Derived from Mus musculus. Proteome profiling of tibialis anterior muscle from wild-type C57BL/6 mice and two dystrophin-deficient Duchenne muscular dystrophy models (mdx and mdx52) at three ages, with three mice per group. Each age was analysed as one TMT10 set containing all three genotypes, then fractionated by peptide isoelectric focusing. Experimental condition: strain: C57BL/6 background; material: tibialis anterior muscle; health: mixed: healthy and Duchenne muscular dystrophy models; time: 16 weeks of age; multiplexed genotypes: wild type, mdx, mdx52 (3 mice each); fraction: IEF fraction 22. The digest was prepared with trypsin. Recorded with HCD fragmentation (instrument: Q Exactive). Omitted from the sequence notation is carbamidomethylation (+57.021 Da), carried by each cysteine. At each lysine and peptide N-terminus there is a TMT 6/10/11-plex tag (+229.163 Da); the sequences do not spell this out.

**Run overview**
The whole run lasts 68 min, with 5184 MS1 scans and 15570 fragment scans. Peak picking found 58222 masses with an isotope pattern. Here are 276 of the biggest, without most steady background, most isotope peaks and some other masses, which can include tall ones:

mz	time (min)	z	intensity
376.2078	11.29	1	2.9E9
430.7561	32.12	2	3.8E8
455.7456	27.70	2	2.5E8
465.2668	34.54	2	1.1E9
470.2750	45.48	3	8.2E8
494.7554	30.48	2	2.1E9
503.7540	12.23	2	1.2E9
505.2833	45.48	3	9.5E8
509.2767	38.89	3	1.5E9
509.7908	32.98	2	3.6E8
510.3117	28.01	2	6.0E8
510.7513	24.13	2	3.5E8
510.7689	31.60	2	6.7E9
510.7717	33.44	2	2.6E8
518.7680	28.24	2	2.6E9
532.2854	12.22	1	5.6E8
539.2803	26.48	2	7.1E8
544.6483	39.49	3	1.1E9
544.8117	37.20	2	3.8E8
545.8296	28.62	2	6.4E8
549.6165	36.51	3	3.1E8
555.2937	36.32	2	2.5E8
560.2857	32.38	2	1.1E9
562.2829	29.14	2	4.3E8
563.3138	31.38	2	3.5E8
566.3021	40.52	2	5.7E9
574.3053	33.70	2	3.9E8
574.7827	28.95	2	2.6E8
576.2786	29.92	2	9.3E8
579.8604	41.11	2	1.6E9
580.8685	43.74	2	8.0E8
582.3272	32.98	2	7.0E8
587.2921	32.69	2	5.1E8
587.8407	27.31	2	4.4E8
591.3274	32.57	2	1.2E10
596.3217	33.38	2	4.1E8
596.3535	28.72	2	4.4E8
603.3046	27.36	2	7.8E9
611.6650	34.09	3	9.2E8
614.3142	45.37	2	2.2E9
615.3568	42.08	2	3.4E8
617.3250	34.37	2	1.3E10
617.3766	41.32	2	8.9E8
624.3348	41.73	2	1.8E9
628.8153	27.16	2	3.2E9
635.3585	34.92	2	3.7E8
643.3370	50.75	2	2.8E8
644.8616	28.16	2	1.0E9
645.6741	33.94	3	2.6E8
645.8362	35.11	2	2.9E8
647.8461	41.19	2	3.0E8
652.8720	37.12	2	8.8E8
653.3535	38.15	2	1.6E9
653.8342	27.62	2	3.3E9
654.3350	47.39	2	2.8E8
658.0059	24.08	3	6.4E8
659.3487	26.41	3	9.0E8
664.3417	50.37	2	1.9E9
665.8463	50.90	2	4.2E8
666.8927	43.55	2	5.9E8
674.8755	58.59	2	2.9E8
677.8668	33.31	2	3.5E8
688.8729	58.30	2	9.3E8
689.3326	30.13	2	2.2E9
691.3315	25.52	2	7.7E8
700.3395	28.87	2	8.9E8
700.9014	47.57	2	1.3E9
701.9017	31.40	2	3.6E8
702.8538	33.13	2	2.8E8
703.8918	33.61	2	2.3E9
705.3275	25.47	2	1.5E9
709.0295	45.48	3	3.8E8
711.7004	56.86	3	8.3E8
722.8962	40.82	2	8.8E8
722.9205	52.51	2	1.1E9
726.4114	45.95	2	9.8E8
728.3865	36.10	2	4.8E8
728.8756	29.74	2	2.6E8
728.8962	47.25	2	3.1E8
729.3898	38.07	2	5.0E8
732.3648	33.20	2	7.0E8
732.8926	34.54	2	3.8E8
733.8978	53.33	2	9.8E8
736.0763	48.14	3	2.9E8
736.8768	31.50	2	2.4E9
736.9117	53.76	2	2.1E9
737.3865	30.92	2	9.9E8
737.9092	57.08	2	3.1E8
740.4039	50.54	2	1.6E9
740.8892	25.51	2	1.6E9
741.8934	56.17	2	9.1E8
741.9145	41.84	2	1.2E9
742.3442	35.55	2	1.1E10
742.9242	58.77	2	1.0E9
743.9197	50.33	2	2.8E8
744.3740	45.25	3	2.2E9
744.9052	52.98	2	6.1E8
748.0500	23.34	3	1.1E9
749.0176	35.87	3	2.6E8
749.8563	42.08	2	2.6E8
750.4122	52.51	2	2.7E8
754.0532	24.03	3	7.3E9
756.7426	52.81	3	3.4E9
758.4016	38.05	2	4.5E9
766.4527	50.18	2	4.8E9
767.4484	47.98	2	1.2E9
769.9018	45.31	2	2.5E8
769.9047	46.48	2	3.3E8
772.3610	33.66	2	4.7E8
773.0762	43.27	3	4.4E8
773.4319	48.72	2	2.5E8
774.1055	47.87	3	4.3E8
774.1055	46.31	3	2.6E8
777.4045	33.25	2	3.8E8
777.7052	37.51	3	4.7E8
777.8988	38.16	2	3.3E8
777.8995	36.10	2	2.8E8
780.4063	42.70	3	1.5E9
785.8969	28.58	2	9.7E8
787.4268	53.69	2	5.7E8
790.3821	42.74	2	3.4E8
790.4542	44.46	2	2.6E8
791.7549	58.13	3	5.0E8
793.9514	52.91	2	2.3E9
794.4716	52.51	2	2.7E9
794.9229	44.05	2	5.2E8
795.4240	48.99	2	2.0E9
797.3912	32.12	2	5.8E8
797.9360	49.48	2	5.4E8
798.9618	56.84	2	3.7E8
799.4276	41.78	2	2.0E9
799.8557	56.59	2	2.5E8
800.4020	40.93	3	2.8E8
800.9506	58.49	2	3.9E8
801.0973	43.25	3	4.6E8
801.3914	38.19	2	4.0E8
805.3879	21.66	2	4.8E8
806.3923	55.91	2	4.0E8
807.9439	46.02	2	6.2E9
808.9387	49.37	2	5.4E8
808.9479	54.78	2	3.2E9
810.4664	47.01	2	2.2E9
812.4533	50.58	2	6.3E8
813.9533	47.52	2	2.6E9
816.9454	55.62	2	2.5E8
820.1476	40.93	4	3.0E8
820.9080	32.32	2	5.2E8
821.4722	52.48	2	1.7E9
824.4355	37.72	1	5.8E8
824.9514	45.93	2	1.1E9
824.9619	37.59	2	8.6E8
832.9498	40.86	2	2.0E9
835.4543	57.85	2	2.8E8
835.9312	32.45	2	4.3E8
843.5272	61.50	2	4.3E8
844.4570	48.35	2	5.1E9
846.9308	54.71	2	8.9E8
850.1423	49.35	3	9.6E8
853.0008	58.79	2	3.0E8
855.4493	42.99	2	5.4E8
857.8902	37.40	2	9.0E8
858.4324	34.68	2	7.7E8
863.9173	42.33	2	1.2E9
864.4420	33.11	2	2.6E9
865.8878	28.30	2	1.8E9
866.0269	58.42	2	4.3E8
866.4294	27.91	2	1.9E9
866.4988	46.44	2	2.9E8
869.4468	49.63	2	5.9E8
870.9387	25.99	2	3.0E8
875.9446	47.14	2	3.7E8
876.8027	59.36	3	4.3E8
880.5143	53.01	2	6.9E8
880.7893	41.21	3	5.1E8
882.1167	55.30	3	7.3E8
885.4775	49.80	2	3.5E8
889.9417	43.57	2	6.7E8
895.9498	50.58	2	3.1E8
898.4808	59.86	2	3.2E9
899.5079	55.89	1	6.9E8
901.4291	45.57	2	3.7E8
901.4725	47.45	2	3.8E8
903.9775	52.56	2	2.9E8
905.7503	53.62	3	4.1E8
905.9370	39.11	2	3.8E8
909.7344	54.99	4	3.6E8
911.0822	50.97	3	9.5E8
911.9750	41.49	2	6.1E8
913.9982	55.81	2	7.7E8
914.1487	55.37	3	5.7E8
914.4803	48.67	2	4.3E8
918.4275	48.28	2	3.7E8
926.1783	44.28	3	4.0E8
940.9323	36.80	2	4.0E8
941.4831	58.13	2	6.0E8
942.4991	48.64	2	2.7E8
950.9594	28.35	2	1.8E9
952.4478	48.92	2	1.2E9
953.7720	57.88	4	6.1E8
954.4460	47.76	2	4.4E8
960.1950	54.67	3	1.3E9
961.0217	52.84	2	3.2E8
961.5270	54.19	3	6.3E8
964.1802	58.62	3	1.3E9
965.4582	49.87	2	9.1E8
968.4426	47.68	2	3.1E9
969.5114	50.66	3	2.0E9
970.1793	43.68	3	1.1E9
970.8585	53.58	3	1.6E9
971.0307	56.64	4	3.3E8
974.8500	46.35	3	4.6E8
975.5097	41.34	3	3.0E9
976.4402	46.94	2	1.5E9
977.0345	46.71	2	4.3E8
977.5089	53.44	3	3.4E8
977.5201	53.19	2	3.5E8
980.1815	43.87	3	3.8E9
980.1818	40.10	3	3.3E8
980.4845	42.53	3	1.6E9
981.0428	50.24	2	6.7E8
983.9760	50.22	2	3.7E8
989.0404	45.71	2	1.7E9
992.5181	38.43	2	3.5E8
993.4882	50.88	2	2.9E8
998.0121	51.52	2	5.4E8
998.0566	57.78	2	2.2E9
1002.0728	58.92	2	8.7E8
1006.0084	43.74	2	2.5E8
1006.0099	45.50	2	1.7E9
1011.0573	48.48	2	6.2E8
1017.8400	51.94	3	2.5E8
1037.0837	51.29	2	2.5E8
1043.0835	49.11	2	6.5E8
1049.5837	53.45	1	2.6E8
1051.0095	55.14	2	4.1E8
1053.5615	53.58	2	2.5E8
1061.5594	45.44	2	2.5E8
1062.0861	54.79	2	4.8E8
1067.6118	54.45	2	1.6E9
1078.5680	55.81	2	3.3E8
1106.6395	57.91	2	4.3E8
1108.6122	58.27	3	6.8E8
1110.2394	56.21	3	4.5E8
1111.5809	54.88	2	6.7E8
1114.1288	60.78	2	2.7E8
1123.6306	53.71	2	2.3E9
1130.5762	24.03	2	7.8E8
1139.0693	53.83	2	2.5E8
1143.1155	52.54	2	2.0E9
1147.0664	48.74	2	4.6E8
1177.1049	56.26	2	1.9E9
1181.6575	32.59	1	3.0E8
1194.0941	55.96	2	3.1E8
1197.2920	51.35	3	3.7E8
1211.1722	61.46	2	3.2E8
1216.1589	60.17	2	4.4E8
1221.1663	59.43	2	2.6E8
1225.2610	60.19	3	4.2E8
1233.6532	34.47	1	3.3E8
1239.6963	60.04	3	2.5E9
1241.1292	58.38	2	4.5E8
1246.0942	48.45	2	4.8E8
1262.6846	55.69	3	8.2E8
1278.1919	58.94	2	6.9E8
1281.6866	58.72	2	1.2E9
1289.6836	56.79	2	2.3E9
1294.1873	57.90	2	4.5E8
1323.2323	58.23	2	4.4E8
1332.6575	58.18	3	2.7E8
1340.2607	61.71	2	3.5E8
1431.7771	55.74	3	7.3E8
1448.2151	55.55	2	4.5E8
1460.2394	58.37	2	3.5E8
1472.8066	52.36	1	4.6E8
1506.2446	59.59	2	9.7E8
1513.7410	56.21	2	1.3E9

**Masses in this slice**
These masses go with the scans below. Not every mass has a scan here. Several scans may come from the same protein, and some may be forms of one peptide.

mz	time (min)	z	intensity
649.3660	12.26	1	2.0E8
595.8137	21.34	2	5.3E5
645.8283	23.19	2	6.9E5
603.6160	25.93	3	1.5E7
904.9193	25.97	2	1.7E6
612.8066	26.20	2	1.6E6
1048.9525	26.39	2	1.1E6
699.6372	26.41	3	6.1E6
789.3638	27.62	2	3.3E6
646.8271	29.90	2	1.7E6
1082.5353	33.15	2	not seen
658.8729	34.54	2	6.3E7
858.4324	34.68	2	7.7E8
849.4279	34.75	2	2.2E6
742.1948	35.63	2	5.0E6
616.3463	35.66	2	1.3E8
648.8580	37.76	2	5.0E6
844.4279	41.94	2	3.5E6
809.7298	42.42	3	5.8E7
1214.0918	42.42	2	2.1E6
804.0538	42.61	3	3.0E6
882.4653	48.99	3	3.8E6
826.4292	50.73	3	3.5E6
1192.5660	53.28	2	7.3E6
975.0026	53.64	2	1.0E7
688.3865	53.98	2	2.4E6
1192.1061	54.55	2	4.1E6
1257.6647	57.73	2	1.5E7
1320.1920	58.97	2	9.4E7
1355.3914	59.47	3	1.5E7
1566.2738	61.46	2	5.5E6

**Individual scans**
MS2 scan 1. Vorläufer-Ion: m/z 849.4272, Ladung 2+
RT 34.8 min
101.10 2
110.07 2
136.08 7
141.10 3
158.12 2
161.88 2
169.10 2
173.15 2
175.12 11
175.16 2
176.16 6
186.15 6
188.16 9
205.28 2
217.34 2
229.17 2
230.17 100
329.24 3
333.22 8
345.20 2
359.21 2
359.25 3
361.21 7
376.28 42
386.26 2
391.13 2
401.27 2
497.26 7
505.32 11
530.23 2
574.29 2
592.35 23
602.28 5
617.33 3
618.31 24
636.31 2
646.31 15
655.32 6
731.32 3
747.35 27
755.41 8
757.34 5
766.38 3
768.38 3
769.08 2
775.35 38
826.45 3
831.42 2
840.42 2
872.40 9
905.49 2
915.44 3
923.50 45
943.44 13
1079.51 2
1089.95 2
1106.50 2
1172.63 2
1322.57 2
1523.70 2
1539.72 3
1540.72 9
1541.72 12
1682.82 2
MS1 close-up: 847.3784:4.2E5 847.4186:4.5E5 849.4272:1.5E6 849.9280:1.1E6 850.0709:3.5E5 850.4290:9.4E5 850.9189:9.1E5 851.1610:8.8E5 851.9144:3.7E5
Sequence: MD[-18.0106]STEPAYSEK
Conf.: tentative, 60%
Runners-up: MDS[-18.0106]TEPAYSEK (doubtful, 15%); MDSTE[-18.0106]PAYSEK (doubtful, 10%); MDST[-18.0106]EPAYSEK (doubtful, 5%)
These differ only in where the modification sits.
Source protein: Elongation factor 1-alpha 2 (Eef1a2, P62631)
Peak labels (top candidate):
cleaved tag: 230.17
y_6: 923.50
y_1: 376.28
b_5: 775.35
a_5: 747.35
a_4: 618.31
y_3: 592.35
b_4: 646.31
b_7: 943.44
y_2: 505.32
b_6: 872.40
y_4: 755.41
a_1: 333.22
immonium Y: 136.08
b_1: 361.21
b_5-H2O: 757.34
y_1-NH3: 359.25
y_5: 826.45
a_7: 915.44
internal PA-CO: 141.10
b_10: 1322.57
precursor-H2O²⁺: 840.42
internal PA: 169.10
b_8: 1106.50
y_6-H2O: 905.49

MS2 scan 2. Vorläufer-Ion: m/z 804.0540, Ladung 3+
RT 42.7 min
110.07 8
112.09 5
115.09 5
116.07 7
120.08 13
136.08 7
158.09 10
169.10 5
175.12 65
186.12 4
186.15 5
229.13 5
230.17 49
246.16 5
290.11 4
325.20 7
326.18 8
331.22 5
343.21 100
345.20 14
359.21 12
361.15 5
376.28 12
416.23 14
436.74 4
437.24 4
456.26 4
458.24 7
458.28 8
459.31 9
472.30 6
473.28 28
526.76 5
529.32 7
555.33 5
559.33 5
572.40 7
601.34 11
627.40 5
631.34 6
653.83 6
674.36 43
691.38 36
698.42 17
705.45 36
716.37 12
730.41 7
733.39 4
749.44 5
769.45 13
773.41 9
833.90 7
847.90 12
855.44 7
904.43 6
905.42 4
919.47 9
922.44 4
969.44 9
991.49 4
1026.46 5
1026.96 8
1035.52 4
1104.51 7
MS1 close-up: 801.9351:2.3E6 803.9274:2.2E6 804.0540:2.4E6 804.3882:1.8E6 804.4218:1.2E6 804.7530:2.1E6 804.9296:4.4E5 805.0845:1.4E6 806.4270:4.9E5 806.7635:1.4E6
Sequence: ELEDRFASEANGYQ[-17.0265]DNIAR
Conf.: tentative, 55%
Runners-up: ELEDRFASEAN[-17.0265]GYQDNIAR (doubtful, 15%)
These differ only in where the modification sits.
Source protein: Desmin (Des, P31001), if the peptide is right
Peak labels (top candidate):
y_1: 175.12
cleaved tag: 230.17
y_4: 473.28
immonium F: 120.08
b_1: 359.21
b_4: 716.37
y_15²⁺: 847.90
b_3: 601.34
y_1-NH3: 158.09
b_15²⁺: 969.44
b_16²⁺ iso1: 1026.96
b_5-NH3: 855.44
y_10: 1104.51
immonium Y: 136.08
b_9²⁺: 653.83
b_2: 472.30
immonium R-NH3: 112.09
b_16²⁺: 1026.46
y_2-NH3: 229.13
y_2: 246.16
a_1: 331.22
y_4-NH3: 456.26
y_16²⁺: 905.42
b_5²⁺ iso1: 437.24
b_5²⁺: 436.74

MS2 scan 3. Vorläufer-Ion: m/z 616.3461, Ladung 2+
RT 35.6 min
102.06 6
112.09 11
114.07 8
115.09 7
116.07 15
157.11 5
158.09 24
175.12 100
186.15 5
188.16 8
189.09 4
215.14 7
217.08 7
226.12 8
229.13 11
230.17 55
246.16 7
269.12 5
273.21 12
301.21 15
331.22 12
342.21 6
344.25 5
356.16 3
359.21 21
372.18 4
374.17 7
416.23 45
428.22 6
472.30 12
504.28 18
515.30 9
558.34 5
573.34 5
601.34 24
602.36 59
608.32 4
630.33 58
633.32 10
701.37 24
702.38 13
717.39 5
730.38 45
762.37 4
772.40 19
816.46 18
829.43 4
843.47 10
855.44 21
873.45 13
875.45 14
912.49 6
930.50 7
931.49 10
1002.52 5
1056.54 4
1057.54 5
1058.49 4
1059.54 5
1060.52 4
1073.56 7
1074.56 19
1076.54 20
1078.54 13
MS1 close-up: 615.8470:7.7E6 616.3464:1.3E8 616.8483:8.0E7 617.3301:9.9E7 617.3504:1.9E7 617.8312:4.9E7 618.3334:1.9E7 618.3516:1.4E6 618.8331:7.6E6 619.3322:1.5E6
Sequence: ADVDAATLAR
Conf.: confident, 99%
Runners-up: n/a
Source protein: Desmin (Des, P31001)
Peak labels:
y_1: 175.12
y_6: 602.36
b_4: 630.33
cleaved tag: 230.17
b_2: 416.23
b_5: 701.37
y_1-NH3: 158.09
b_7-H2O: 855.44
b_6: 772.40
y_8: 816.46
b_1: 301.21
b_7: 873.45
a_1: 273.21
immonium R-NH3: 112.09
y_2-NH3: 229.13
y_9: 931.49
b_3: 515.30
internal TL: 215.14
y_2: 246.16
y_3-NH3: 342.21
y_1-H2O: 157.11
y_7: 717.39
Likely co-fragmented peptide: ELEEISER [z=2] - b_2 472.30, y_4 504.28, b_3 601.34, y_5 633.32, b_4 730.38, y_6 762.37, b_5 843.47, y_7 875.45, b_6 930.50, b_7 1059.54

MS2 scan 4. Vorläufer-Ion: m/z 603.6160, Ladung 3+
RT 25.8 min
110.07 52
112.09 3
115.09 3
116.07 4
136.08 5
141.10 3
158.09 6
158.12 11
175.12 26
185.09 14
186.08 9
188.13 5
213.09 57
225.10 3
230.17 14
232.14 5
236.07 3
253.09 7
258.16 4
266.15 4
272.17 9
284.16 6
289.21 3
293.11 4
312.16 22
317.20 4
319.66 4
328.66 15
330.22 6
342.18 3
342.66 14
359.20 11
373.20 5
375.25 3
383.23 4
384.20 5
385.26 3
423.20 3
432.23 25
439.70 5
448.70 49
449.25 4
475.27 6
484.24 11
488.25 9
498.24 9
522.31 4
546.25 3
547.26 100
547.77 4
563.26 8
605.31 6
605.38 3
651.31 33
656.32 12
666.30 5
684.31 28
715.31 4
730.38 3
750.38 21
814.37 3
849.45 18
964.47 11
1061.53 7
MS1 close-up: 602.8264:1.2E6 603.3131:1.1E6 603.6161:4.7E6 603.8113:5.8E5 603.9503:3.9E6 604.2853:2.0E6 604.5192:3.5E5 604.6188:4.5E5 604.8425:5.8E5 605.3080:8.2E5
Sequence: SDDHPDVVYETM[+15.9949]R
Conf.: confident, 99%
Runners-up: n/a
Source protein: DCC-interacting protein 13-alpha (Appl1, Q8K3H0)
Peak labels:
b_3: 547.26
internal PD: 213.09
immonium H: 110.07
b_6²⁺: 448.70
y_5-CH4SO: 651.31
b_4: 684.31
y_1: 175.12
b_2: 432.23
internal PDV: 312.16
y_6-CH4SO: 750.38
y_7-CH4SO: 849.45
cleaved tag: 230.17
internal PD-CO: 185.09
b_4²⁺: 342.66
a_4: 656.32
y_3-CH4SO: 359.20
y_8-CH4SO: 964.47
y_4-CH4SO: 488.25
b_7²⁺: 498.24
y_9²⁺: 563.26
internal DH: 253.09
y_9-CH4SO: 1061.53
y_1-NH3: 158.09
b_4-H2O: 666.30
immonium Y: 136.08
b_6-H2O²⁺: 439.70
b_1: 317.20
y_5: 715.31
internal YE: 293.11
y_2-CH4SO: 258.16
b_8²⁺: 547.77
a_1: 289.21
immonium R-NH3: 112.09
y_6: 814.37
internal DH-CO: 225.10
y_3: 423.20

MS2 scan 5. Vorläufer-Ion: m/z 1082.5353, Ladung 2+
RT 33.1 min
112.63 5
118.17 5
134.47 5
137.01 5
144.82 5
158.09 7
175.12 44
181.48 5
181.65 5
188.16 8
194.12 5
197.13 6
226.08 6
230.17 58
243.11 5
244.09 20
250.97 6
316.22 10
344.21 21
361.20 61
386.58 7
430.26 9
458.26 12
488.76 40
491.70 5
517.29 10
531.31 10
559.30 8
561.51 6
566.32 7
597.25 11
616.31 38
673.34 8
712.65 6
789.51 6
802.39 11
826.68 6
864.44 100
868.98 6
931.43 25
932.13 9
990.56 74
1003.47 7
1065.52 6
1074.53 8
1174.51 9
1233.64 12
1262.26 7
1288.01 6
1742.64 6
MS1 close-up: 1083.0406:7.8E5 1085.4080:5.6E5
Sequence: NNTNEEAGDGTTTATVLAR
Conf.: fairly confident, 90%
Runners-up: n/a
Source protein: 60 kDa heat shock protein, mitochondrial (Hspd1, P63038)
Peak labels:
y_10: 990.56
cleaved tag: 230.17
y_1: 175.12
b_6: 931.43
b_1: 344.21
internal AGD: 244.09
b_2: 458.26
y_13: 1233.64
b_5: 802.39
a_1: 316.22
a_3: 531.31
b_9: 1174.51
a_2: 430.26
b_4: 673.34
b_3: 559.30
y_1-NH3: 158.09

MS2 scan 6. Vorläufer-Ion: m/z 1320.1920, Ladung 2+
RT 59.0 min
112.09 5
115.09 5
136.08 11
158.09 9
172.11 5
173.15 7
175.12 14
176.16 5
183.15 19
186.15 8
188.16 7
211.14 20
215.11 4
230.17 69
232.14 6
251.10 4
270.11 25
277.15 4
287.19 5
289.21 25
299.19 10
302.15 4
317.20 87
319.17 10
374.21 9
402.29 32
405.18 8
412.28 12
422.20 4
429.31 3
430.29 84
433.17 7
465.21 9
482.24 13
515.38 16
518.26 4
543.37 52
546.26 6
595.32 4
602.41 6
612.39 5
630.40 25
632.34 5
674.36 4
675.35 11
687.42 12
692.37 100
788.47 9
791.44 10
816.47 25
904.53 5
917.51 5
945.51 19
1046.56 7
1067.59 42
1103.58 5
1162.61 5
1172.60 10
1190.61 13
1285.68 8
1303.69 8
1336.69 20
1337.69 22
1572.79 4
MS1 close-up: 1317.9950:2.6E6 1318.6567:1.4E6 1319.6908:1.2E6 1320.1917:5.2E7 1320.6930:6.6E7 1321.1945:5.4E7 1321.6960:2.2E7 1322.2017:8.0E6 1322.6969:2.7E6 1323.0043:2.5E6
Sequence: SLLSGEETGSLPGN[+0.9840]YLVPIYSGR
Conf.: confident, 99%
Runners-up: n/a
Source protein: Myomesin-1 (Myom1, Q62234)
Peak labels:
y_6: 692.37
b_1: 317.20
b_2: 430.29
cleaved tag: 230.17
b_3: 543.37
y_9: 1067.59
a_2: 402.29
b_6: 816.47
internal PGN[+0.9840]: 270.11
b_4: 630.40
a_1: 289.21
y_12 iso1: 1337.69
internal LP: 211.14
y_12: 1336.69
b_7: 945.51
internal LP-CO: 183.15
a_3: 515.38
y_1: 175.12
b_10: 1190.61
y_4: 482.24
b_5: 687.42
b_2-H2O: 412.28
y_6-NH3: 675.35
immonium Y: 136.08
y_7: 791.44
b_10-H2O: 1172.60
y_3: 319.17
a_6: 788.47
internal PIY: 374.21
y_1-NH3: 158.09
y_4-NH3: 465.21
b_11: 1303.69
b_11-H2O: 1285.68
internal PGN[+0.9840]Y: 433.17
b_8: 1046.56
a_4: 602.41
y_2: 232.14
internal PGN[+0.9840]YL: 546.26
b_4-H2O: 612.39
b_9: 1103.58
a_7: 917.51
y_8: 904.53
a_10: 1162.61
immonium R-NH3: 112.09
internal YL: 277.15
y_3-NH3: 302.15
y_5: 595.32
y_2-NH3: 215.11
y_6-H2O: 674.36
internal PIYSG: 518.26
internal YS: 251.10
b_14: 1572.79

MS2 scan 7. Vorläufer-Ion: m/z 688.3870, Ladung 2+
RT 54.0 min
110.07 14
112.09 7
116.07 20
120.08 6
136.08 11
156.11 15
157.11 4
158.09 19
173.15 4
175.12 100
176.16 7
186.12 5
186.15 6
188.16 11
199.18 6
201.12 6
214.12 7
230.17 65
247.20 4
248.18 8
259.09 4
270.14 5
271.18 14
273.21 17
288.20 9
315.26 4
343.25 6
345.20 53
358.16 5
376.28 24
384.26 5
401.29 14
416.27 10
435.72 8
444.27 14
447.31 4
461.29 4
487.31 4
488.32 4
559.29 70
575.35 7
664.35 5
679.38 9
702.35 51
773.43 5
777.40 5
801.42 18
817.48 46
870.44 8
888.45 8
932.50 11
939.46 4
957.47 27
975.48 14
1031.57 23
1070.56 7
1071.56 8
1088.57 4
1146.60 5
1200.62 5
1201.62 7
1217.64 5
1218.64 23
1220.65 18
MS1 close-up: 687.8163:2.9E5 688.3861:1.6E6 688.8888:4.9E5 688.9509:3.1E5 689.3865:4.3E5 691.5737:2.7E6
Sequence: DVDE[+14.0157]VSSLLR
Conf.: fairly confident, 90%
Runners-up: n/a
Source protein: T-complex protein 1 subunit theta (Cct8, P42932)
Peak labels:
y_1: 175.12
b_3: 559.29
cleaved tag: 230.17
b_1: 345.20
b_4: 702.35
y_7: 817.48
b_7-H2O: 957.47
y_9: 1031.57
y_1-NH3: 158.09
b_5: 801.42
y_3: 401.29
b_2: 444.27
b_7: 975.48
y_2-NH3: 271.18
y_8: 932.50
a_2: 416.27
y_2: 288.20
precursor-H2O²⁺: 679.38
b_8-H2O iso1: 1071.56
b_6-H2O: 870.44
b_6: 888.45
b_8-H2O: 1070.56
immonium R-NH3: 112.09
y_5: 575.35
internal SL: 201.12
a_5: 773.43
internal VDE[+14.0157]: 358.16
y_3-NH3: 384.26
b_8: 1088.57
internal DE[+14.0157]: 259.09
y_4: 488.32
y_1-H2O: 157.11

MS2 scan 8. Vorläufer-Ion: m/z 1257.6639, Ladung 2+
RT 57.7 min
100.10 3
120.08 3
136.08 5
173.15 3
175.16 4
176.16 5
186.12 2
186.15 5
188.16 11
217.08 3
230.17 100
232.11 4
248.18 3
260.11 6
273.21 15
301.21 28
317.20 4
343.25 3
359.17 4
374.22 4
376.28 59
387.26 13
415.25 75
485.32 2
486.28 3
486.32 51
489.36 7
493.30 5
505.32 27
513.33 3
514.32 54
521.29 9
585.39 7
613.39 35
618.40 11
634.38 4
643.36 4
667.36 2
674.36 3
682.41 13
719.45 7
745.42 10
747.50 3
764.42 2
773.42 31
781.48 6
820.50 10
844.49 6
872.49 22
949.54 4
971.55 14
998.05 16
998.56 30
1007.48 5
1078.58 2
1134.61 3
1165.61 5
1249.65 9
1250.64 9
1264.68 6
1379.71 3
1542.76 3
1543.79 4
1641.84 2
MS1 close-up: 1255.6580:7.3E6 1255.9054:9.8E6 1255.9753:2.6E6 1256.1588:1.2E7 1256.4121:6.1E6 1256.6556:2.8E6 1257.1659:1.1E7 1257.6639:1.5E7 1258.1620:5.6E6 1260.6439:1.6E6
Sequence: ANVVCVVYDVSEETTIEK isolated at M+1
Conf.: confident, 99%
Runners-up: n/a
Source protein: Mitochondrial Rho GTPase 2 (Rhot2, Q8JZN7)
Peak labels:
cleaved tag: 230.17
b_2: 415.25
y_1: 376.28
b_3: 514.32
a_3: 486.32
b_4: 613.39
b_5: 773.42
b_1: 301.21
y_2: 505.32
b_6: 872.49
a_1: 273.21
b_7: 971.55
a_2: 387.26
y_3: 618.40
a_5: 745.42
y_5: 820.50
b_9 iso1: 1250.64
b_9: 1249.65
y_4: 719.45
a_4: 585.39
y_9: 1264.68
a_6: 844.49
internal VC: 260.11
y_8: 1165.61
immonium Y: 136.08
y_6: 949.54
internal VC-CO: 232.11
internal VVC: 359.17
y_11: 1542.76
b_8: 1134.61
y_10: 1379.71
internal SE: 217.08
y_7: 1078.58
y_12: 1641.84

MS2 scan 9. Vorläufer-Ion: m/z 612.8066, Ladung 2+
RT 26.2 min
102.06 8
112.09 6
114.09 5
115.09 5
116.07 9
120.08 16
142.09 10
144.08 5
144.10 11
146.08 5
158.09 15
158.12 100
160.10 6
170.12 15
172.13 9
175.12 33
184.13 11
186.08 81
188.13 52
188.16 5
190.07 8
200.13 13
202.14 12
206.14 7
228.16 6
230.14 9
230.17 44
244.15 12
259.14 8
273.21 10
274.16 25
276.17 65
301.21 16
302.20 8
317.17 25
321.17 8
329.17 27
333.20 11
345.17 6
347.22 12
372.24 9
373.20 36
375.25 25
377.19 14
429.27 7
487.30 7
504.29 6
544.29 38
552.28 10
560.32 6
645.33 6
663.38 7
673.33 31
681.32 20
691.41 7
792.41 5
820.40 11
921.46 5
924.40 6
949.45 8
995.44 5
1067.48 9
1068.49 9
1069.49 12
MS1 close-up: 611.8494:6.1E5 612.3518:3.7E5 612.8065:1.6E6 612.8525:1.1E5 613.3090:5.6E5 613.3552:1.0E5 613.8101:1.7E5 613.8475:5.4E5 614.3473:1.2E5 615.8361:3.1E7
Sequence: AAGDEFETR
Conf.: confident, 99%
Runners-up: n/a
Source protein: Bcl-2-like protein 2 (Gm20521, D3Z5F7)
Peak labels:
y_2: 276.17
cleaved tag: 230.17
b_4: 544.29
y_1: 175.12
b_5: 673.33
y_5: 681.32
immonium F: 120.08
b_1: 301.21
y_1-NH3: 158.09
b_6: 820.40
y_4: 552.28
a_1: 273.21
b_2: 372.24
b_7: 949.45
y_2-NH3: 259.14
immonium E: 102.06
b_3: 429.27
immonium R-NH3: 112.09
y_8: 924.40
a_7: 921.46
a_6: 792.41

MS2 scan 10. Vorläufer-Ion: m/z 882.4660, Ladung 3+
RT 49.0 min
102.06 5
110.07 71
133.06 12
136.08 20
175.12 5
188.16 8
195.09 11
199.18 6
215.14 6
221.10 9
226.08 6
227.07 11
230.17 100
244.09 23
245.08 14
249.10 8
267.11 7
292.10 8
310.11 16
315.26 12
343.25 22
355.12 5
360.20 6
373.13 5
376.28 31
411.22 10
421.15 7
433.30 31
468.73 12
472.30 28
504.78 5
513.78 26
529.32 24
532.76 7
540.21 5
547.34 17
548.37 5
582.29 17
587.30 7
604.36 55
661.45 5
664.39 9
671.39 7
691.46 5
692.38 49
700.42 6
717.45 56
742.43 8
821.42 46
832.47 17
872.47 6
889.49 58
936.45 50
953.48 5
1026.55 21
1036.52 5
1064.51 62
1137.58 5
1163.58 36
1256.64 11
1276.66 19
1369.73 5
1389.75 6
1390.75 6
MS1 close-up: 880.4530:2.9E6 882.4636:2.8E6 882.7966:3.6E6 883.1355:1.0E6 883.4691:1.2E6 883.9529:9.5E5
Sequence: IEGYEDQVLITEHGDLGNGK
Conf.: confident, 99%
Runners-up: n/a
Source protein: F-actin-capping protein subunit alpha-2 (Capza2, P47754)
Peak labels:
cleaved tag: 230.17
immonium H: 110.07
b_7: 1064.51
y_7: 889.49
y_5: 717.45
y_4: 604.36
b_6: 936.45
b_4: 692.38
b_5: 821.42
b_8: 1163.58
y_2: 433.30
y_1: 376.28
b_2: 472.30
y_8²⁺: 513.78
b_3: 529.32
internal DQ: 244.09
b_1: 343.25
y_8: 1026.55
immonium Y: 136.08
b_9: 1276.66
y_3: 547.34
y_6: 832.47
internal HGD: 310.11
internal ED: 245.08
a_1: 315.26
internal ED-H2O: 227.07
y_10: 1256.64
internal HG: 195.09
a_4: 664.39
internal EH-H2O: 249.10
internal EH: 267.11
b_10 iso1: 1390.75
b_10: 1389.75
internal IT: 215.14
y_7-NH3: 872.47
y_5-NH3: 700.42
immonium E: 102.06
y_9-H2O: 1137.58
internal EDQ: 373.13
internal EDQ-H2O: 355.12
y_11: 1369.73
y_8-H2O²⁺: 504.78
a_7: 1036.52

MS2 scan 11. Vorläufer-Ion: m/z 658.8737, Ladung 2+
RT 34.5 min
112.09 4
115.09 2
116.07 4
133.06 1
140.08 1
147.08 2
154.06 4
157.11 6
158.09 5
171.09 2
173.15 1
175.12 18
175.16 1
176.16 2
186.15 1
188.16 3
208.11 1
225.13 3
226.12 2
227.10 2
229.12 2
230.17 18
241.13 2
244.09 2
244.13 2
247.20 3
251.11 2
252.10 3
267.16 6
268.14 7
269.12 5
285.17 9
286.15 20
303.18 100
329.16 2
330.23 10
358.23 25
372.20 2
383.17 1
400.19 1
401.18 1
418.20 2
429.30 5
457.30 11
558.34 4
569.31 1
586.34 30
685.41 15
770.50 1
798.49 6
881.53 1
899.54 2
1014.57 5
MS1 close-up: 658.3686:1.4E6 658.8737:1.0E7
Sequence: QVEVLTN[+0.9840]QR
Conf.: confident, 99%
Runners-up: n/a
Source protein: Desmin (Des, P31001)
Peak labels:
y_2: 303.18
b_3: 586.34
b_1: 358.23
y_2-NH3: 286.15
cleaved tag: 230.17
y_1: 175.12
b_4: 685.41
b_2: 457.30
a_1: 330.23
y_2-H2O: 285.17
b_5: 798.49
y_1-H2O: 157.11
b_7: 1014.57
y_1-NH3: 158.09
a_2: 429.30
immonium R-NH3: 112.09
a_3: 558.34
y_3: 418.20
internal VE: 229.12
b_6: 899.54
internal N[+0.9840]Q: 244.09
y_3-NH3: 401.18
a_5: 770.50
y_3-H2O: 400.19
b_3-NH3: 569.31
b_6-H2O: 881.53

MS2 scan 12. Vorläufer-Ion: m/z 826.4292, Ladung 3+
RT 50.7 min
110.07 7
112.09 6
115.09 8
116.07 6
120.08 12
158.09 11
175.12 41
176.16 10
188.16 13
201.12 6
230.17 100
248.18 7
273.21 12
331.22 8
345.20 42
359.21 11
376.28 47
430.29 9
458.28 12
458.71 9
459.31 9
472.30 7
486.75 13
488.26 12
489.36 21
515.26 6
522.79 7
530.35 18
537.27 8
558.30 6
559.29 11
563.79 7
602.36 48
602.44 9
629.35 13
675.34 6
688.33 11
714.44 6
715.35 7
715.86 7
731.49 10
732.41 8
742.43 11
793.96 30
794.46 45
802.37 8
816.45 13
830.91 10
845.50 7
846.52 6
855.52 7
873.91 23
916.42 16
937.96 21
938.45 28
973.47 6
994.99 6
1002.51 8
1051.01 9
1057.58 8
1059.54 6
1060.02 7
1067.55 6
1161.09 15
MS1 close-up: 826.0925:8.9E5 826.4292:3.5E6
Sequence: EEAENNLAAFRADVDAATLAR isolated at M+1
Conf.: confident, 99%
Runners-up: n/a
Source protein: Desmin (Des, P31001)
Peak labels:
cleaved tag: 230.17
y_6: 602.36
y_1: 175.12
b_15²⁺ iso1: 938.45
b_15²⁺: 937.96
b_6: 916.42
y_8: 816.45
immonium F: 120.08
b_2: 488.26
y_1-NH3: 158.09
b_1: 359.21
b_4: 688.33
b_3: 559.29
b_13²⁺: 830.91
b_5: 802.37
a_1: 331.22
y_10: 1002.51
y_20²⁺: 1059.54
b_16²⁺: 973.47
immonium R-NH3: 112.09

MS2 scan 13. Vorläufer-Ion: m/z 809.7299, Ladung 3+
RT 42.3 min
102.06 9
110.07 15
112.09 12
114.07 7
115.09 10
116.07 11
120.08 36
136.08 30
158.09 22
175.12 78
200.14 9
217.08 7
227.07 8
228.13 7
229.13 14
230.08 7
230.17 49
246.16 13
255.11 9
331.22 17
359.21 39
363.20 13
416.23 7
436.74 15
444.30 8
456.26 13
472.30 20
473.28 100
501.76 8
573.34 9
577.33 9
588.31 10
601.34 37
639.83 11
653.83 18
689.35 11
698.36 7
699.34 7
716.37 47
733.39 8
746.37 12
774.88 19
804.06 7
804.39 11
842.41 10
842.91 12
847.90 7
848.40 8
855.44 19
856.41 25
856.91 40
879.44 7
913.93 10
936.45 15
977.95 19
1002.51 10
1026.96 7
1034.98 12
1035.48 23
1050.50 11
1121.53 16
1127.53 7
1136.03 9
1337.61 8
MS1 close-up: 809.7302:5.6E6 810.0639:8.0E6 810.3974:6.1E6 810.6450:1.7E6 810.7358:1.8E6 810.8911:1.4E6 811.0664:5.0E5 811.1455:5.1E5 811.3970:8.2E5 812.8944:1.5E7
Sequence: ELEDRFASEANGYQDNIAR
Conf.: confident, 99%
Runners-up: n/a
Source protein: Desmin (Des, P31001)
Peak labels:
y_4: 473.28
y_1: 175.12
cleaved tag: 230.17
b_4: 716.37
b_13²⁺ iso1: 856.91
b_1: 359.21
b_3: 601.34
immonium F: 120.08
immonium Y: 136.08
b_13²⁺: 856.41
b_16²⁺ iso1: 1035.48
y_1-NH3: 158.09
b_2: 472.30
b_5-NH3: 855.44
b_15²⁺: 977.95
b_12²⁺: 774.88
b_9²⁺: 653.83
a_1: 331.22
y_10: 1121.53
b_5²⁺: 436.74
y_8: 936.45
y_2-NH3: 229.13
y_2: 246.16
y_4-NH3: 456.26
b_16²⁺: 1034.98
b_11²⁺: 746.37
immonium R-NH3: 112.09
y_9: 1050.50
precursor-NH3³⁺ iso1: 804.39
b_10²⁺: 689.35
y_5: 588.31
b_6-NH3: 1002.51
y_16²⁺: 913.93
internal NI-CO: 200.14
immonium E: 102.06
a_3: 573.34
b_13-NH3²⁺ iso1: 848.40
a_2: 444.30
y_12: 1337.61
b_6-NH3²⁺: 501.76
internal SE: 217.08
internal NI: 228.13
y_6-NH3: 699.34
y_7: 879.44
precursor-NH3³⁺: 804.06
b_4-H2O: 698.36
b_13-NH3²⁺: 847.90
internal DN: 230.08

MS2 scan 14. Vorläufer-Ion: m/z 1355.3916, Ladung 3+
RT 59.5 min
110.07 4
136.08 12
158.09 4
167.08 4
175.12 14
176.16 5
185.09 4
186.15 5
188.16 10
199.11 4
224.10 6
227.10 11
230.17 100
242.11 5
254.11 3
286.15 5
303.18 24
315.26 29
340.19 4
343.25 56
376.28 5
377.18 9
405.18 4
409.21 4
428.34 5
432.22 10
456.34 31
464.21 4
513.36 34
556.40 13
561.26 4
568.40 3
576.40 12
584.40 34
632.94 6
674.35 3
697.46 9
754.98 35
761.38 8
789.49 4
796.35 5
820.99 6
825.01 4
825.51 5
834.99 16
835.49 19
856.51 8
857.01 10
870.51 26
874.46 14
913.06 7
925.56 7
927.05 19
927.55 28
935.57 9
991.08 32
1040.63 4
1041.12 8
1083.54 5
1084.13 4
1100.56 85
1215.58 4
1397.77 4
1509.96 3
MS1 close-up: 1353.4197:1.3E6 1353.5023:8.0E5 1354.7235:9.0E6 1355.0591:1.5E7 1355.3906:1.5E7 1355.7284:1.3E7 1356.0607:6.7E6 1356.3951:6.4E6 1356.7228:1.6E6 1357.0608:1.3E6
Sequence: LLGAPLKLEDCALQVSPSGYYLDPELSLEEQR isolated at M+2
Conf.: confident, 99%
Runners-up: n/a
Source protein: FH1/FH2 domain-containing protein 1 (Fhod1, Q6P9Q4)
Peak labels:
cleaved tag: 230.17
y_9: 1100.56
b_1: 343.25
b_10²⁺: 754.98
b_3: 513.36
b_4: 584.40
b_14²⁺: 991.08
b_2: 456.34
a_1: 315.26
b_13²⁺ iso1: 927.55
b_12²⁺: 870.51
y_2: 303.18
b_13²⁺: 927.05
b_11²⁺ iso1: 835.49
b_11²⁺: 834.99
y_1: 175.12
y_7: 874.46
a_4: 556.40
immonium Y: 136.08
b_7²⁺: 576.40
internal PE: 227.10
y_3: 432.22
b_9²⁺: 697.46
y_6: 761.38
internal PLKLED: 925.56
internal PSG-H2O: 224.10
b_8²⁺: 632.94
internal PSG: 242.11
y_2-NH3: 286.15
a_2: 428.34
y_10: 1215.58
internal SP-H2O: 167.08
y_1-NH3: 158.09
b_16²⁺: 1084.13
internal PE-CO: 199.11
internal PEL: 340.19
internal SP: 185.09
y_4: 561.26
internal PSGY: 405.18
y_5: 674.35
internal PLK: 568.40

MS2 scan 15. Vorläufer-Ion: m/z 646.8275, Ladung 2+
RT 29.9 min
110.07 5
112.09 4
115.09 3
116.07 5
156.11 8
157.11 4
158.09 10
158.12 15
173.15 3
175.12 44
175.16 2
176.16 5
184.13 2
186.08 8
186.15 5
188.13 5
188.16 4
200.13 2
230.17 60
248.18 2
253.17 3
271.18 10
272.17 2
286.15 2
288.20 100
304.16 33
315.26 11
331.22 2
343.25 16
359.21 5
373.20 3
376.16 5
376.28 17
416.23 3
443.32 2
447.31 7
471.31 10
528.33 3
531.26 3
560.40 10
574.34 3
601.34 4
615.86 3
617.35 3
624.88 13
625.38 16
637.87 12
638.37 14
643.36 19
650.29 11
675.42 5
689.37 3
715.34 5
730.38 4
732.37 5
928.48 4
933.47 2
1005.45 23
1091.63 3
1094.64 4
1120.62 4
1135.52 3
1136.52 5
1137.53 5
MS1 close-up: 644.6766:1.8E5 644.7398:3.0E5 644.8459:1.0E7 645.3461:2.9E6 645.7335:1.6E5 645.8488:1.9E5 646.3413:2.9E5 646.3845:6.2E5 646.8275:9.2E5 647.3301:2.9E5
Sequence: LQGDCSDLR
Conf.: confident, 99%
Runners-up: n/a
Source protein: von Willebrand factor (Vwf, Q8CIZ8)
Peak labels:
y_2: 288.20
cleaved tag: 230.17
y_1: 175.12
b_7: 1005.45
b_4: 643.36
b_1: 343.25
y_5: 650.29
a_1: 315.26
y_2-NH3: 271.18
y_1-NH3: 158.09
b_2: 471.31
y_1-H2O: 157.11
immonium R-NH3: 112.09
b_3: 528.33
a_2: 443.32

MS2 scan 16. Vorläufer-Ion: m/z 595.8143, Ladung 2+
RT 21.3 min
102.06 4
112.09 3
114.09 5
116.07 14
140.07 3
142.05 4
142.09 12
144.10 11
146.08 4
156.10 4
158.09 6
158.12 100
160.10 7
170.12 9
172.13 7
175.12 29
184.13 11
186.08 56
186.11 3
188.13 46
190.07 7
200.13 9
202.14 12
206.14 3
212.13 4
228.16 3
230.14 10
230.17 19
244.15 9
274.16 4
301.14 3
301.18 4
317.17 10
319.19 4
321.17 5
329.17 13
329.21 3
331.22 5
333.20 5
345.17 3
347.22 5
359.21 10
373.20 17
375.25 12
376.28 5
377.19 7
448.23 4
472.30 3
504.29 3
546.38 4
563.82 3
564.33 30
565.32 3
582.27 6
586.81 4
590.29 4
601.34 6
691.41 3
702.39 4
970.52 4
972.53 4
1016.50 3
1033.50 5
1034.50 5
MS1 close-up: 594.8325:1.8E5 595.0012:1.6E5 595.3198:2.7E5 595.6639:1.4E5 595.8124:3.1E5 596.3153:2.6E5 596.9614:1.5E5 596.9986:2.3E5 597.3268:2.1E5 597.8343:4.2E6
Sequence: ELETAQDR
Conf.: fairly confident, 90%
Runners-up: n/a
Source protein: Nucleoprotein TPR (Tpr, F6ZDS4)
Peak labels:
y_1: 175.12
cleaved tag: 230.17
b_1: 359.21
b_3: 601.34
y_1-NH3: 158.09
a_1: 331.22
b_4: 702.39
immonium E: 102.06
y_5: 590.29
precursor-H2O²⁺: 586.81
immonium R-NH3: 112.09
b_2: 472.30

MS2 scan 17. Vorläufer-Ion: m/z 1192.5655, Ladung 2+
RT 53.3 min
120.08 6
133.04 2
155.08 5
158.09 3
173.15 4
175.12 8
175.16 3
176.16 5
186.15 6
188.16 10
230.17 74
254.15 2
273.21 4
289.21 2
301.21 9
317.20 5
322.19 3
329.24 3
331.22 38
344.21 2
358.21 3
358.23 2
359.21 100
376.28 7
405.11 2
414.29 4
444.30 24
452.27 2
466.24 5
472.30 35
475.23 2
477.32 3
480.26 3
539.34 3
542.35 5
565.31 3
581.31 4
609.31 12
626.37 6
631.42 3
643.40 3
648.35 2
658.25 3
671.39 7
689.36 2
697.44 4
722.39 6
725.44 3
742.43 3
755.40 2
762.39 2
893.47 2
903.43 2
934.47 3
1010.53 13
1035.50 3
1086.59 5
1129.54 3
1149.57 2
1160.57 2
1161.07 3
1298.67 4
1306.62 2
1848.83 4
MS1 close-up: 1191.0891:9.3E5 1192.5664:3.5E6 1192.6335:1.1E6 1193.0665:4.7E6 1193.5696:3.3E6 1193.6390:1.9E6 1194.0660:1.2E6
Sequence: EIPGVCEN[+0.9840]GVCINM[+15.9949]VGSFR
Conf.: fairly confident, 95%
Runners-up: n/a
Source protein: Fibrillin-1 (Fbn1, Q61554)
Peak labels:
b_1: 359.21
cleaved tag: 230.17
a_1: 331.22
b_2: 472.30
a_2: 444.30
y_1: 175.12
b_4: 626.37
immonium F: 120.08
internal PG: 155.08
y_4: 466.24
y_17-CH4SO: 1848.83
a_5: 697.44
precursor-CH4SO²⁺ iso1: 1161.07
y_9-CH4SO: 1035.50
internal PGVCEN[+0.9840]: 658.25
y_2: 322.19
b_8: 1129.54
y_5: 565.31
b_5: 725.44
y_1-NH3: 158.09
internal PGV: 254.15
immonium C(cam): 133.04
y_7-CH4SO: 762.39
y_12-CH4SO: 1306.62
precursor-CH4SO²⁺: 1160.57
internal CEN[+0.9840]: 405.11
y_6-CH4SO: 648.35

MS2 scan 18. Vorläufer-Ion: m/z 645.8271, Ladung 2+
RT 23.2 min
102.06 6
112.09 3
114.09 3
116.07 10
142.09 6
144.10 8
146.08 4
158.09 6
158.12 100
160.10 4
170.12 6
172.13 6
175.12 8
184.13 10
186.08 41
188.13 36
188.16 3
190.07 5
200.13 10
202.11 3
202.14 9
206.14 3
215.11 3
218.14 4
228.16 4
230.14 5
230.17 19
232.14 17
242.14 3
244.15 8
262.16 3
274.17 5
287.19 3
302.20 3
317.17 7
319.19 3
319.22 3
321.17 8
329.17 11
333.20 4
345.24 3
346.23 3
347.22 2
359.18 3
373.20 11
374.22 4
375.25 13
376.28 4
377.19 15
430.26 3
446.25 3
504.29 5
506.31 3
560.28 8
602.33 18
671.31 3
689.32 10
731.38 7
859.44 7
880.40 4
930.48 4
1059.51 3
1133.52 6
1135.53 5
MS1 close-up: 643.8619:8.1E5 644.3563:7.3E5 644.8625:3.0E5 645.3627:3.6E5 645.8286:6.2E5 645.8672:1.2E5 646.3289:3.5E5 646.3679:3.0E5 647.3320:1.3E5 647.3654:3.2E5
Sequence: GSLDEAGAEGR
Conf.: confident, 99%
Runners-up: n/a
Source protein: Protein DENND6A (Dennd6a, Q8BH65)
Peak labels:
cleaved tag: 230.17
b_4: 602.33
y_2: 232.14
y_7: 689.32
y_6: 560.28
y_1: 175.12
b_7: 859.44
b_5: 731.38
y_1-NH3: 158.09
immonium E: 102.06
b_8: 930.48
b_2: 374.22
y_2-NH3: 215.11
b_9: 1059.51
immonium R-NH3: 112.09
b_1: 287.19
y_7-H2O: 671.31
a_2: 346.23

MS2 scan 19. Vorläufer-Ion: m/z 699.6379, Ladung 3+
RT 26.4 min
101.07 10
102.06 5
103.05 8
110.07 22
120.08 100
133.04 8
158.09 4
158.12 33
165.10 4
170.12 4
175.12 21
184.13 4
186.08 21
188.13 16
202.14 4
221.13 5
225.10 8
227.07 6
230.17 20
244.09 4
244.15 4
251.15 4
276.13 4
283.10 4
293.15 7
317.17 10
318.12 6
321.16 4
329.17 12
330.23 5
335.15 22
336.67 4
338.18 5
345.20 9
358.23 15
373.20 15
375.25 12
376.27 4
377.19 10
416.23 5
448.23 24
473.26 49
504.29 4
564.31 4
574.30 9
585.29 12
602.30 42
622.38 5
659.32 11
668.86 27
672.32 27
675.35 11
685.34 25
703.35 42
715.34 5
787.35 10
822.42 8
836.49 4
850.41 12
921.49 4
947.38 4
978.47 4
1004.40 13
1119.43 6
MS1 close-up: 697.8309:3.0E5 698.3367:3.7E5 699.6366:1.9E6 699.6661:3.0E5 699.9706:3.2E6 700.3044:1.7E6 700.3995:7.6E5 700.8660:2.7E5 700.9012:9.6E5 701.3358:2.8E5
Sequence: QDETFQDGCDSHLCR
Conf.: confident, 99%
Runners-up: n/a
Source protein: von Willebrand factor (Vwf, Q8CIZ8)
Peak labels:
immonium F: 120.08
b_2: 473.26
b_3: 602.30
b_4: 703.35
y_5: 672.32
b_4-H2O: 685.34
y_3: 448.23
immonium H: 110.07
y_2: 335.15
y_1: 175.12
cleaved tag: 230.17
b_1: 358.23
y_8: 1004.40
b_5: 850.41
y_4: 585.29
a_4: 675.35
y_6: 787.35
immonium Q: 101.07
a_3: 574.30
a_5: 822.42
internal SH: 225.10
immonium C(cam): 133.04
y_4²⁺: 293.15
y_9: 1119.43
y_2-NH3: 318.12
immonium E: 102.06
internal SHL: 338.18
a_1: 330.23
internal FQ: 276.13
b_6: 978.47
internal HL: 251.15
internal QD: 244.09
y_5²⁺: 336.67
y_7: 947.38
y_1-NH3: 158.09

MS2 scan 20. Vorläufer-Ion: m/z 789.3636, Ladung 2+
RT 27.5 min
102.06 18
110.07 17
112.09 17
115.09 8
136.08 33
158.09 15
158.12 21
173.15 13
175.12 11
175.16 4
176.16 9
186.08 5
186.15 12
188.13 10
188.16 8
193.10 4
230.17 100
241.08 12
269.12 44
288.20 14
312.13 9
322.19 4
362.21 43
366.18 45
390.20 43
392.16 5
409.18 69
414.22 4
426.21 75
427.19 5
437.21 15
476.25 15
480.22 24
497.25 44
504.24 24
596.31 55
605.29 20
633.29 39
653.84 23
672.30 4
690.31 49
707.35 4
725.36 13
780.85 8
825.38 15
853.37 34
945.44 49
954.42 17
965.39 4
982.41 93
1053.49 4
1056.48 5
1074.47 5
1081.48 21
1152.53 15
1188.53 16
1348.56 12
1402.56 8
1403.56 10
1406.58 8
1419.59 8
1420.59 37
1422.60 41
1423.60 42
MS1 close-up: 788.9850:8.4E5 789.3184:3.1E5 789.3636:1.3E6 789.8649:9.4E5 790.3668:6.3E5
Sequence: CNEGYEVAPD[-18.0106]GR
Conf.: fairly confident, 85%
Runners-up: n/a
Source protein: Fibrillin-1 (Fbn1, Q61554)
Peak labels:
cleaved tag: 230.17
b_6: 982.41
y_4: 426.21
y_4-NH3: 409.18
y_6: 596.31
y_9: 945.44
b_4: 690.31
y_5: 497.25
b_1: 390.20
a_1: 362.21
b_3: 633.29
b_5: 853.37
immonium Y: 136.08
b_2: 504.24
y_5-NH3: 480.22
b_7: 1081.48
a_3: 605.29
immonium E: 102.06
immonium R-NH3: 112.09
a_6: 954.42
y_11: 1188.53
a_5: 825.38
y_1-NH3: 158.09
a_2: 476.25
b_8: 1152.53
y_7: 725.36
y_1: 175.12
y_3-NH3: 312.13
precursor-NH3²⁺: 780.85
y_10-H2O: 1056.48
a_7: 1053.49
b_6-NH3: 965.39
b_4-H2O: 672.30
y_7-H2O: 707.35

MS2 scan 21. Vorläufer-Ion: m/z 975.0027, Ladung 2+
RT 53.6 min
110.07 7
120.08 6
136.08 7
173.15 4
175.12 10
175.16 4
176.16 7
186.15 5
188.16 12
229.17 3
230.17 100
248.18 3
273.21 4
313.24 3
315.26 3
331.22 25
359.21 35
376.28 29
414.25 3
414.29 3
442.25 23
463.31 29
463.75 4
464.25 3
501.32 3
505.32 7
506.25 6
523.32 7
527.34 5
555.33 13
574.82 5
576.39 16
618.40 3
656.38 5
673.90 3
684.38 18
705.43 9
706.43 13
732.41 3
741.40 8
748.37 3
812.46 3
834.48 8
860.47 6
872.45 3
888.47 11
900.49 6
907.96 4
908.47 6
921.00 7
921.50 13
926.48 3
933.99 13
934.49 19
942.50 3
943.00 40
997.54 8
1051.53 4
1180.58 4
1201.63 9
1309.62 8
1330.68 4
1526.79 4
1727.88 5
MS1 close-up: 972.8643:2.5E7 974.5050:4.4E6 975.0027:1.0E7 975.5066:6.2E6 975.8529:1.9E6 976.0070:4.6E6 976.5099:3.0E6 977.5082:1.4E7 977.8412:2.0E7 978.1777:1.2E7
Sequence: EM[+15.9949]LEGFYEEISK
Conf.: confident, 99%
Runners-up: n/a
Source protein: FH1/FH2 domain-containing protein 1 (Fhod1, Q6P9Q4)
Peak labels:
cleaved tag: 230.17
precursor-CH4SO²⁺: 943.00
b_1: 359.21
y_1: 376.28
y_2: 463.31
a_1: 331.22
b_2-CH4SO: 442.25
b_4-CH4SO: 684.38
y_3: 576.39
b_3-CH4SO: 555.33
b_6-CH4SO: 888.47
y_4: 705.43
y_8: 1201.63
y_6: 997.54
b_5-CH4SO: 741.40
b_9-CH4SO: 1309.62
y_5: 834.48
immonium Y: 136.08
b_2: 506.25
immonium F: 120.08
b_8-CH4SO: 1180.58
b_7-CH4SO: 1051.53
y_11-CH4SO: 1526.79
y_9: 1330.68
b_4: 748.37

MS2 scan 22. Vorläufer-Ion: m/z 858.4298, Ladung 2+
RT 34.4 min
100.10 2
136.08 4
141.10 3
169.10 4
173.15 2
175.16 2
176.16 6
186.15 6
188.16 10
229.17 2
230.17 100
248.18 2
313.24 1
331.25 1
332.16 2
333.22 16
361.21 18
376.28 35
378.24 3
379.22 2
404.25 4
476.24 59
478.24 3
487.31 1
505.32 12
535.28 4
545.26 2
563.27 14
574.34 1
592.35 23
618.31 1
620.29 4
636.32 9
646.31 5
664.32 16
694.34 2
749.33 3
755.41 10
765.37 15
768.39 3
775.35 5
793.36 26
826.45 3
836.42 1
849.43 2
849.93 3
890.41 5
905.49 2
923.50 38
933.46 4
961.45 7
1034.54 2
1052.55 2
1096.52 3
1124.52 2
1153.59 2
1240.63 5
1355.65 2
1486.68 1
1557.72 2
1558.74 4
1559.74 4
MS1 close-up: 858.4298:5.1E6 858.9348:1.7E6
Sequence: MDSTEPAYSEK
Conf.: confident, 99%
Runners-up: n/a
Source protein: Elongation factor 1-alpha 2 (Eef1a2, P62631)
Peak labels:
cleaved tag: 230.17
b_2: 476.24
y_6: 923.50
y_1: 376.28
b_5: 793.36
y_3: 592.35
b_1: 361.21
a_1: 333.22
b_4: 664.32
a_5: 765.37
b_3: 563.27
y_2: 505.32
y_4: 755.41
a_4: 636.32
b_7: 961.45
b_4-H2O: 646.31
y_9: 1240.63
b_5-H2O: 775.35
b_6: 890.41
a_3: 535.28
a_7: 933.46
internal PA: 169.10
immonium Y: 136.08
y_5: 826.45
internal PA-CO: 141.10
a_8: 1096.52
precursor-H2O²⁺ iso1: 849.93
internal PAY: 332.16
b_8: 1124.52
b_3-H2O: 545.26
y_10: 1355.65
y_7-H2O: 1034.54
y_6-H2O: 905.49
y_7: 1052.55
y_8: 1153.59
precursor-H2O²⁺: 849.43
y_3-H2O: 574.34
y_2-H2O: 487.31

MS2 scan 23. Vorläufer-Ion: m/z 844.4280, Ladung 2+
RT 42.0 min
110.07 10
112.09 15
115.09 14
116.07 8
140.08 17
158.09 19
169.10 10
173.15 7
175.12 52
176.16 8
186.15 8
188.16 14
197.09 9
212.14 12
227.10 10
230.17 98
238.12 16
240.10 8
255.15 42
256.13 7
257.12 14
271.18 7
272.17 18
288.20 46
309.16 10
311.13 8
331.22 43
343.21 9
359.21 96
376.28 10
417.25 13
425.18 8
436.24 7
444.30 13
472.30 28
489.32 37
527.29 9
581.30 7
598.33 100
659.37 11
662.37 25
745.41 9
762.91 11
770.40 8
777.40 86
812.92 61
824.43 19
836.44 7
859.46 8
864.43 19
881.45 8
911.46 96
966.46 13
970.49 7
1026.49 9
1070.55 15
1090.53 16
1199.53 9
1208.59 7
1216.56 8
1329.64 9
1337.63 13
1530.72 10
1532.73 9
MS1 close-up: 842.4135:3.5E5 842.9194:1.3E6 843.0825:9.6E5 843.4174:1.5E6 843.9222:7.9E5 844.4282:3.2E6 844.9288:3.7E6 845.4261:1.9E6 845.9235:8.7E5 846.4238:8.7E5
Sequence: ELW[+3.9949]DSPEPASAPR
Conf.: fairly confident, 90%
Runners-up: n/a
Source protein: FH1/FH2 domain-containing protein 1 (Fhod1, Q6P9Q4)
Peak labels:
y_6: 598.33
cleaved tag: 230.17
y_9: 911.46
b_1: 359.21
b_4: 777.40
y_1: 175.12
a_1: 331.22
y_2-NH3: 255.15
b_2: 472.30
b_3: 662.37
y_8: 824.43
b_5: 864.43
y_1-NH3: 158.09
y_2: 272.17
internal PAS-H2O: 238.12
b_7: 1090.53
immonium R-NH3: 112.09
a_2: 444.30
internal PE: 227.10
internal PA: 169.10
y_3: 343.21
y_10: 1026.49
y_12: 1329.64
y_11-NH3: 1199.53
y_11: 1216.56
internal PAS: 256.13
a_5: 836.44
y_6-NH3: 581.30

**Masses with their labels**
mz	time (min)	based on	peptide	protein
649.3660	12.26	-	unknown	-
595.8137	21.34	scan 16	ELETAQDR	Tpr
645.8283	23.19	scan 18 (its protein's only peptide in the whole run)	GSLDEAGAEGR	Dennd6a (rests on one peptide)
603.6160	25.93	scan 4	SDDHPDVVYETM[+15.9949]R	Appl1
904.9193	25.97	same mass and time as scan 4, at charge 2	SDDHPDVVYETM[+15.9949]R	Appl1
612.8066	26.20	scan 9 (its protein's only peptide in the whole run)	AAGDEFETR	Bcl-2-like protein 2 (D3Z5F7) (rests on one peptide)
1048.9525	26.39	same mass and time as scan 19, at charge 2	QDETFQDGCDSHLCR	Vwf
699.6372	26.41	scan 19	QDETFQDGCDSHLCR	Vwf
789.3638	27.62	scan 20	CNEGYEVAPD[-18.0106]GR	Fbn1
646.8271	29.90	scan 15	LQGDCSDLR	Vwf
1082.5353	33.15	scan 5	NNTNEEAGDGTTTATVLAR	Hspd1
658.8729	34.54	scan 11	QVEVLTN[+0.9840]QR	Des
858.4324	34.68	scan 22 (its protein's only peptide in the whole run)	MDSTEPAYSEK	Eef1a2 (rests on one peptide)
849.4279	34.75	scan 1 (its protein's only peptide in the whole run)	MD[-18.0106]STEPAYSEK (site uncertain)	Eef1a2 (rests on one peptide)
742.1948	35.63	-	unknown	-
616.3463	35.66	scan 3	ADVDAATLAR	Des
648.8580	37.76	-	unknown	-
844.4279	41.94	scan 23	ELW[+3.9949]DSPEPASAPR	Fhod1
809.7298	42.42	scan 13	ELEDRFASEANGYQDNIAR	Des
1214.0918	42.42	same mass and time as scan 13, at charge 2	ELEDRFASEANGYQDNIAR	Des
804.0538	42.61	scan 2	ELEDRFASEANGYQ[-17.0265]DNIAR (uncertain)	Des, if the peptide is right
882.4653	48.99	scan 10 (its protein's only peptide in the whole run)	IEGYEDQVLITEHGDLGNGK	Capza2 (rests on one peptide)
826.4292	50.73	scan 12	EEAENNLAAFRADVDAATLAR isolated at M+1	Des
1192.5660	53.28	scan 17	EIPGVCEN[+0.9840]GVCINM[+15.9949]VGSFR	Fbn1
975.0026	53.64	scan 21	EM[+15.9949]LEGFYEEISK	Fhod1
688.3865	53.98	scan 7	DVDE[+14.0157]VSSLLR	Cct8
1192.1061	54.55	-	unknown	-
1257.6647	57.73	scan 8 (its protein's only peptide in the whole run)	ANVVCVVYDVSEETTIEK isolated at M+1	Rhot2 (rests on one peptide)
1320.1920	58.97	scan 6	SLLSGEETGSLPGN[+0.9840]YLVPIYSGR	Myom1
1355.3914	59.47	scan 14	LLGAPLKLEDCALQVSPSGYYLDPELSLEEQR isolated at M+2	Fhod1
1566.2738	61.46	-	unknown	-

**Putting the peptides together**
- Scans 3, 11, 12 and 13: 4 peptides of Desmin (Des, P31001). These scans cover residues 164-172, 201-221 and 350-368 of its 469 residues. Scan 2 may belong here too.
- Scans 14, 21 and 23: 3 peptides of FH1/FH2 domain-containing protein 1 (Fhod1, Q6P9Q4). These scans cover residues 61-104 and 486-498 of its 1197 residues.
- Scans 15 and 19: 2 peptides of von Willebrand factor (Vwf, Q8CIZ8). These scans cover residues 555-563 and 2663-2677 of its 2813 residues.
- Scans 17 and 20: 2 peptides of Fibrillin-1 (Fbn1, Q61554). These scans cover residues 1774-1792 and 1960-1971 of its 2873 residues.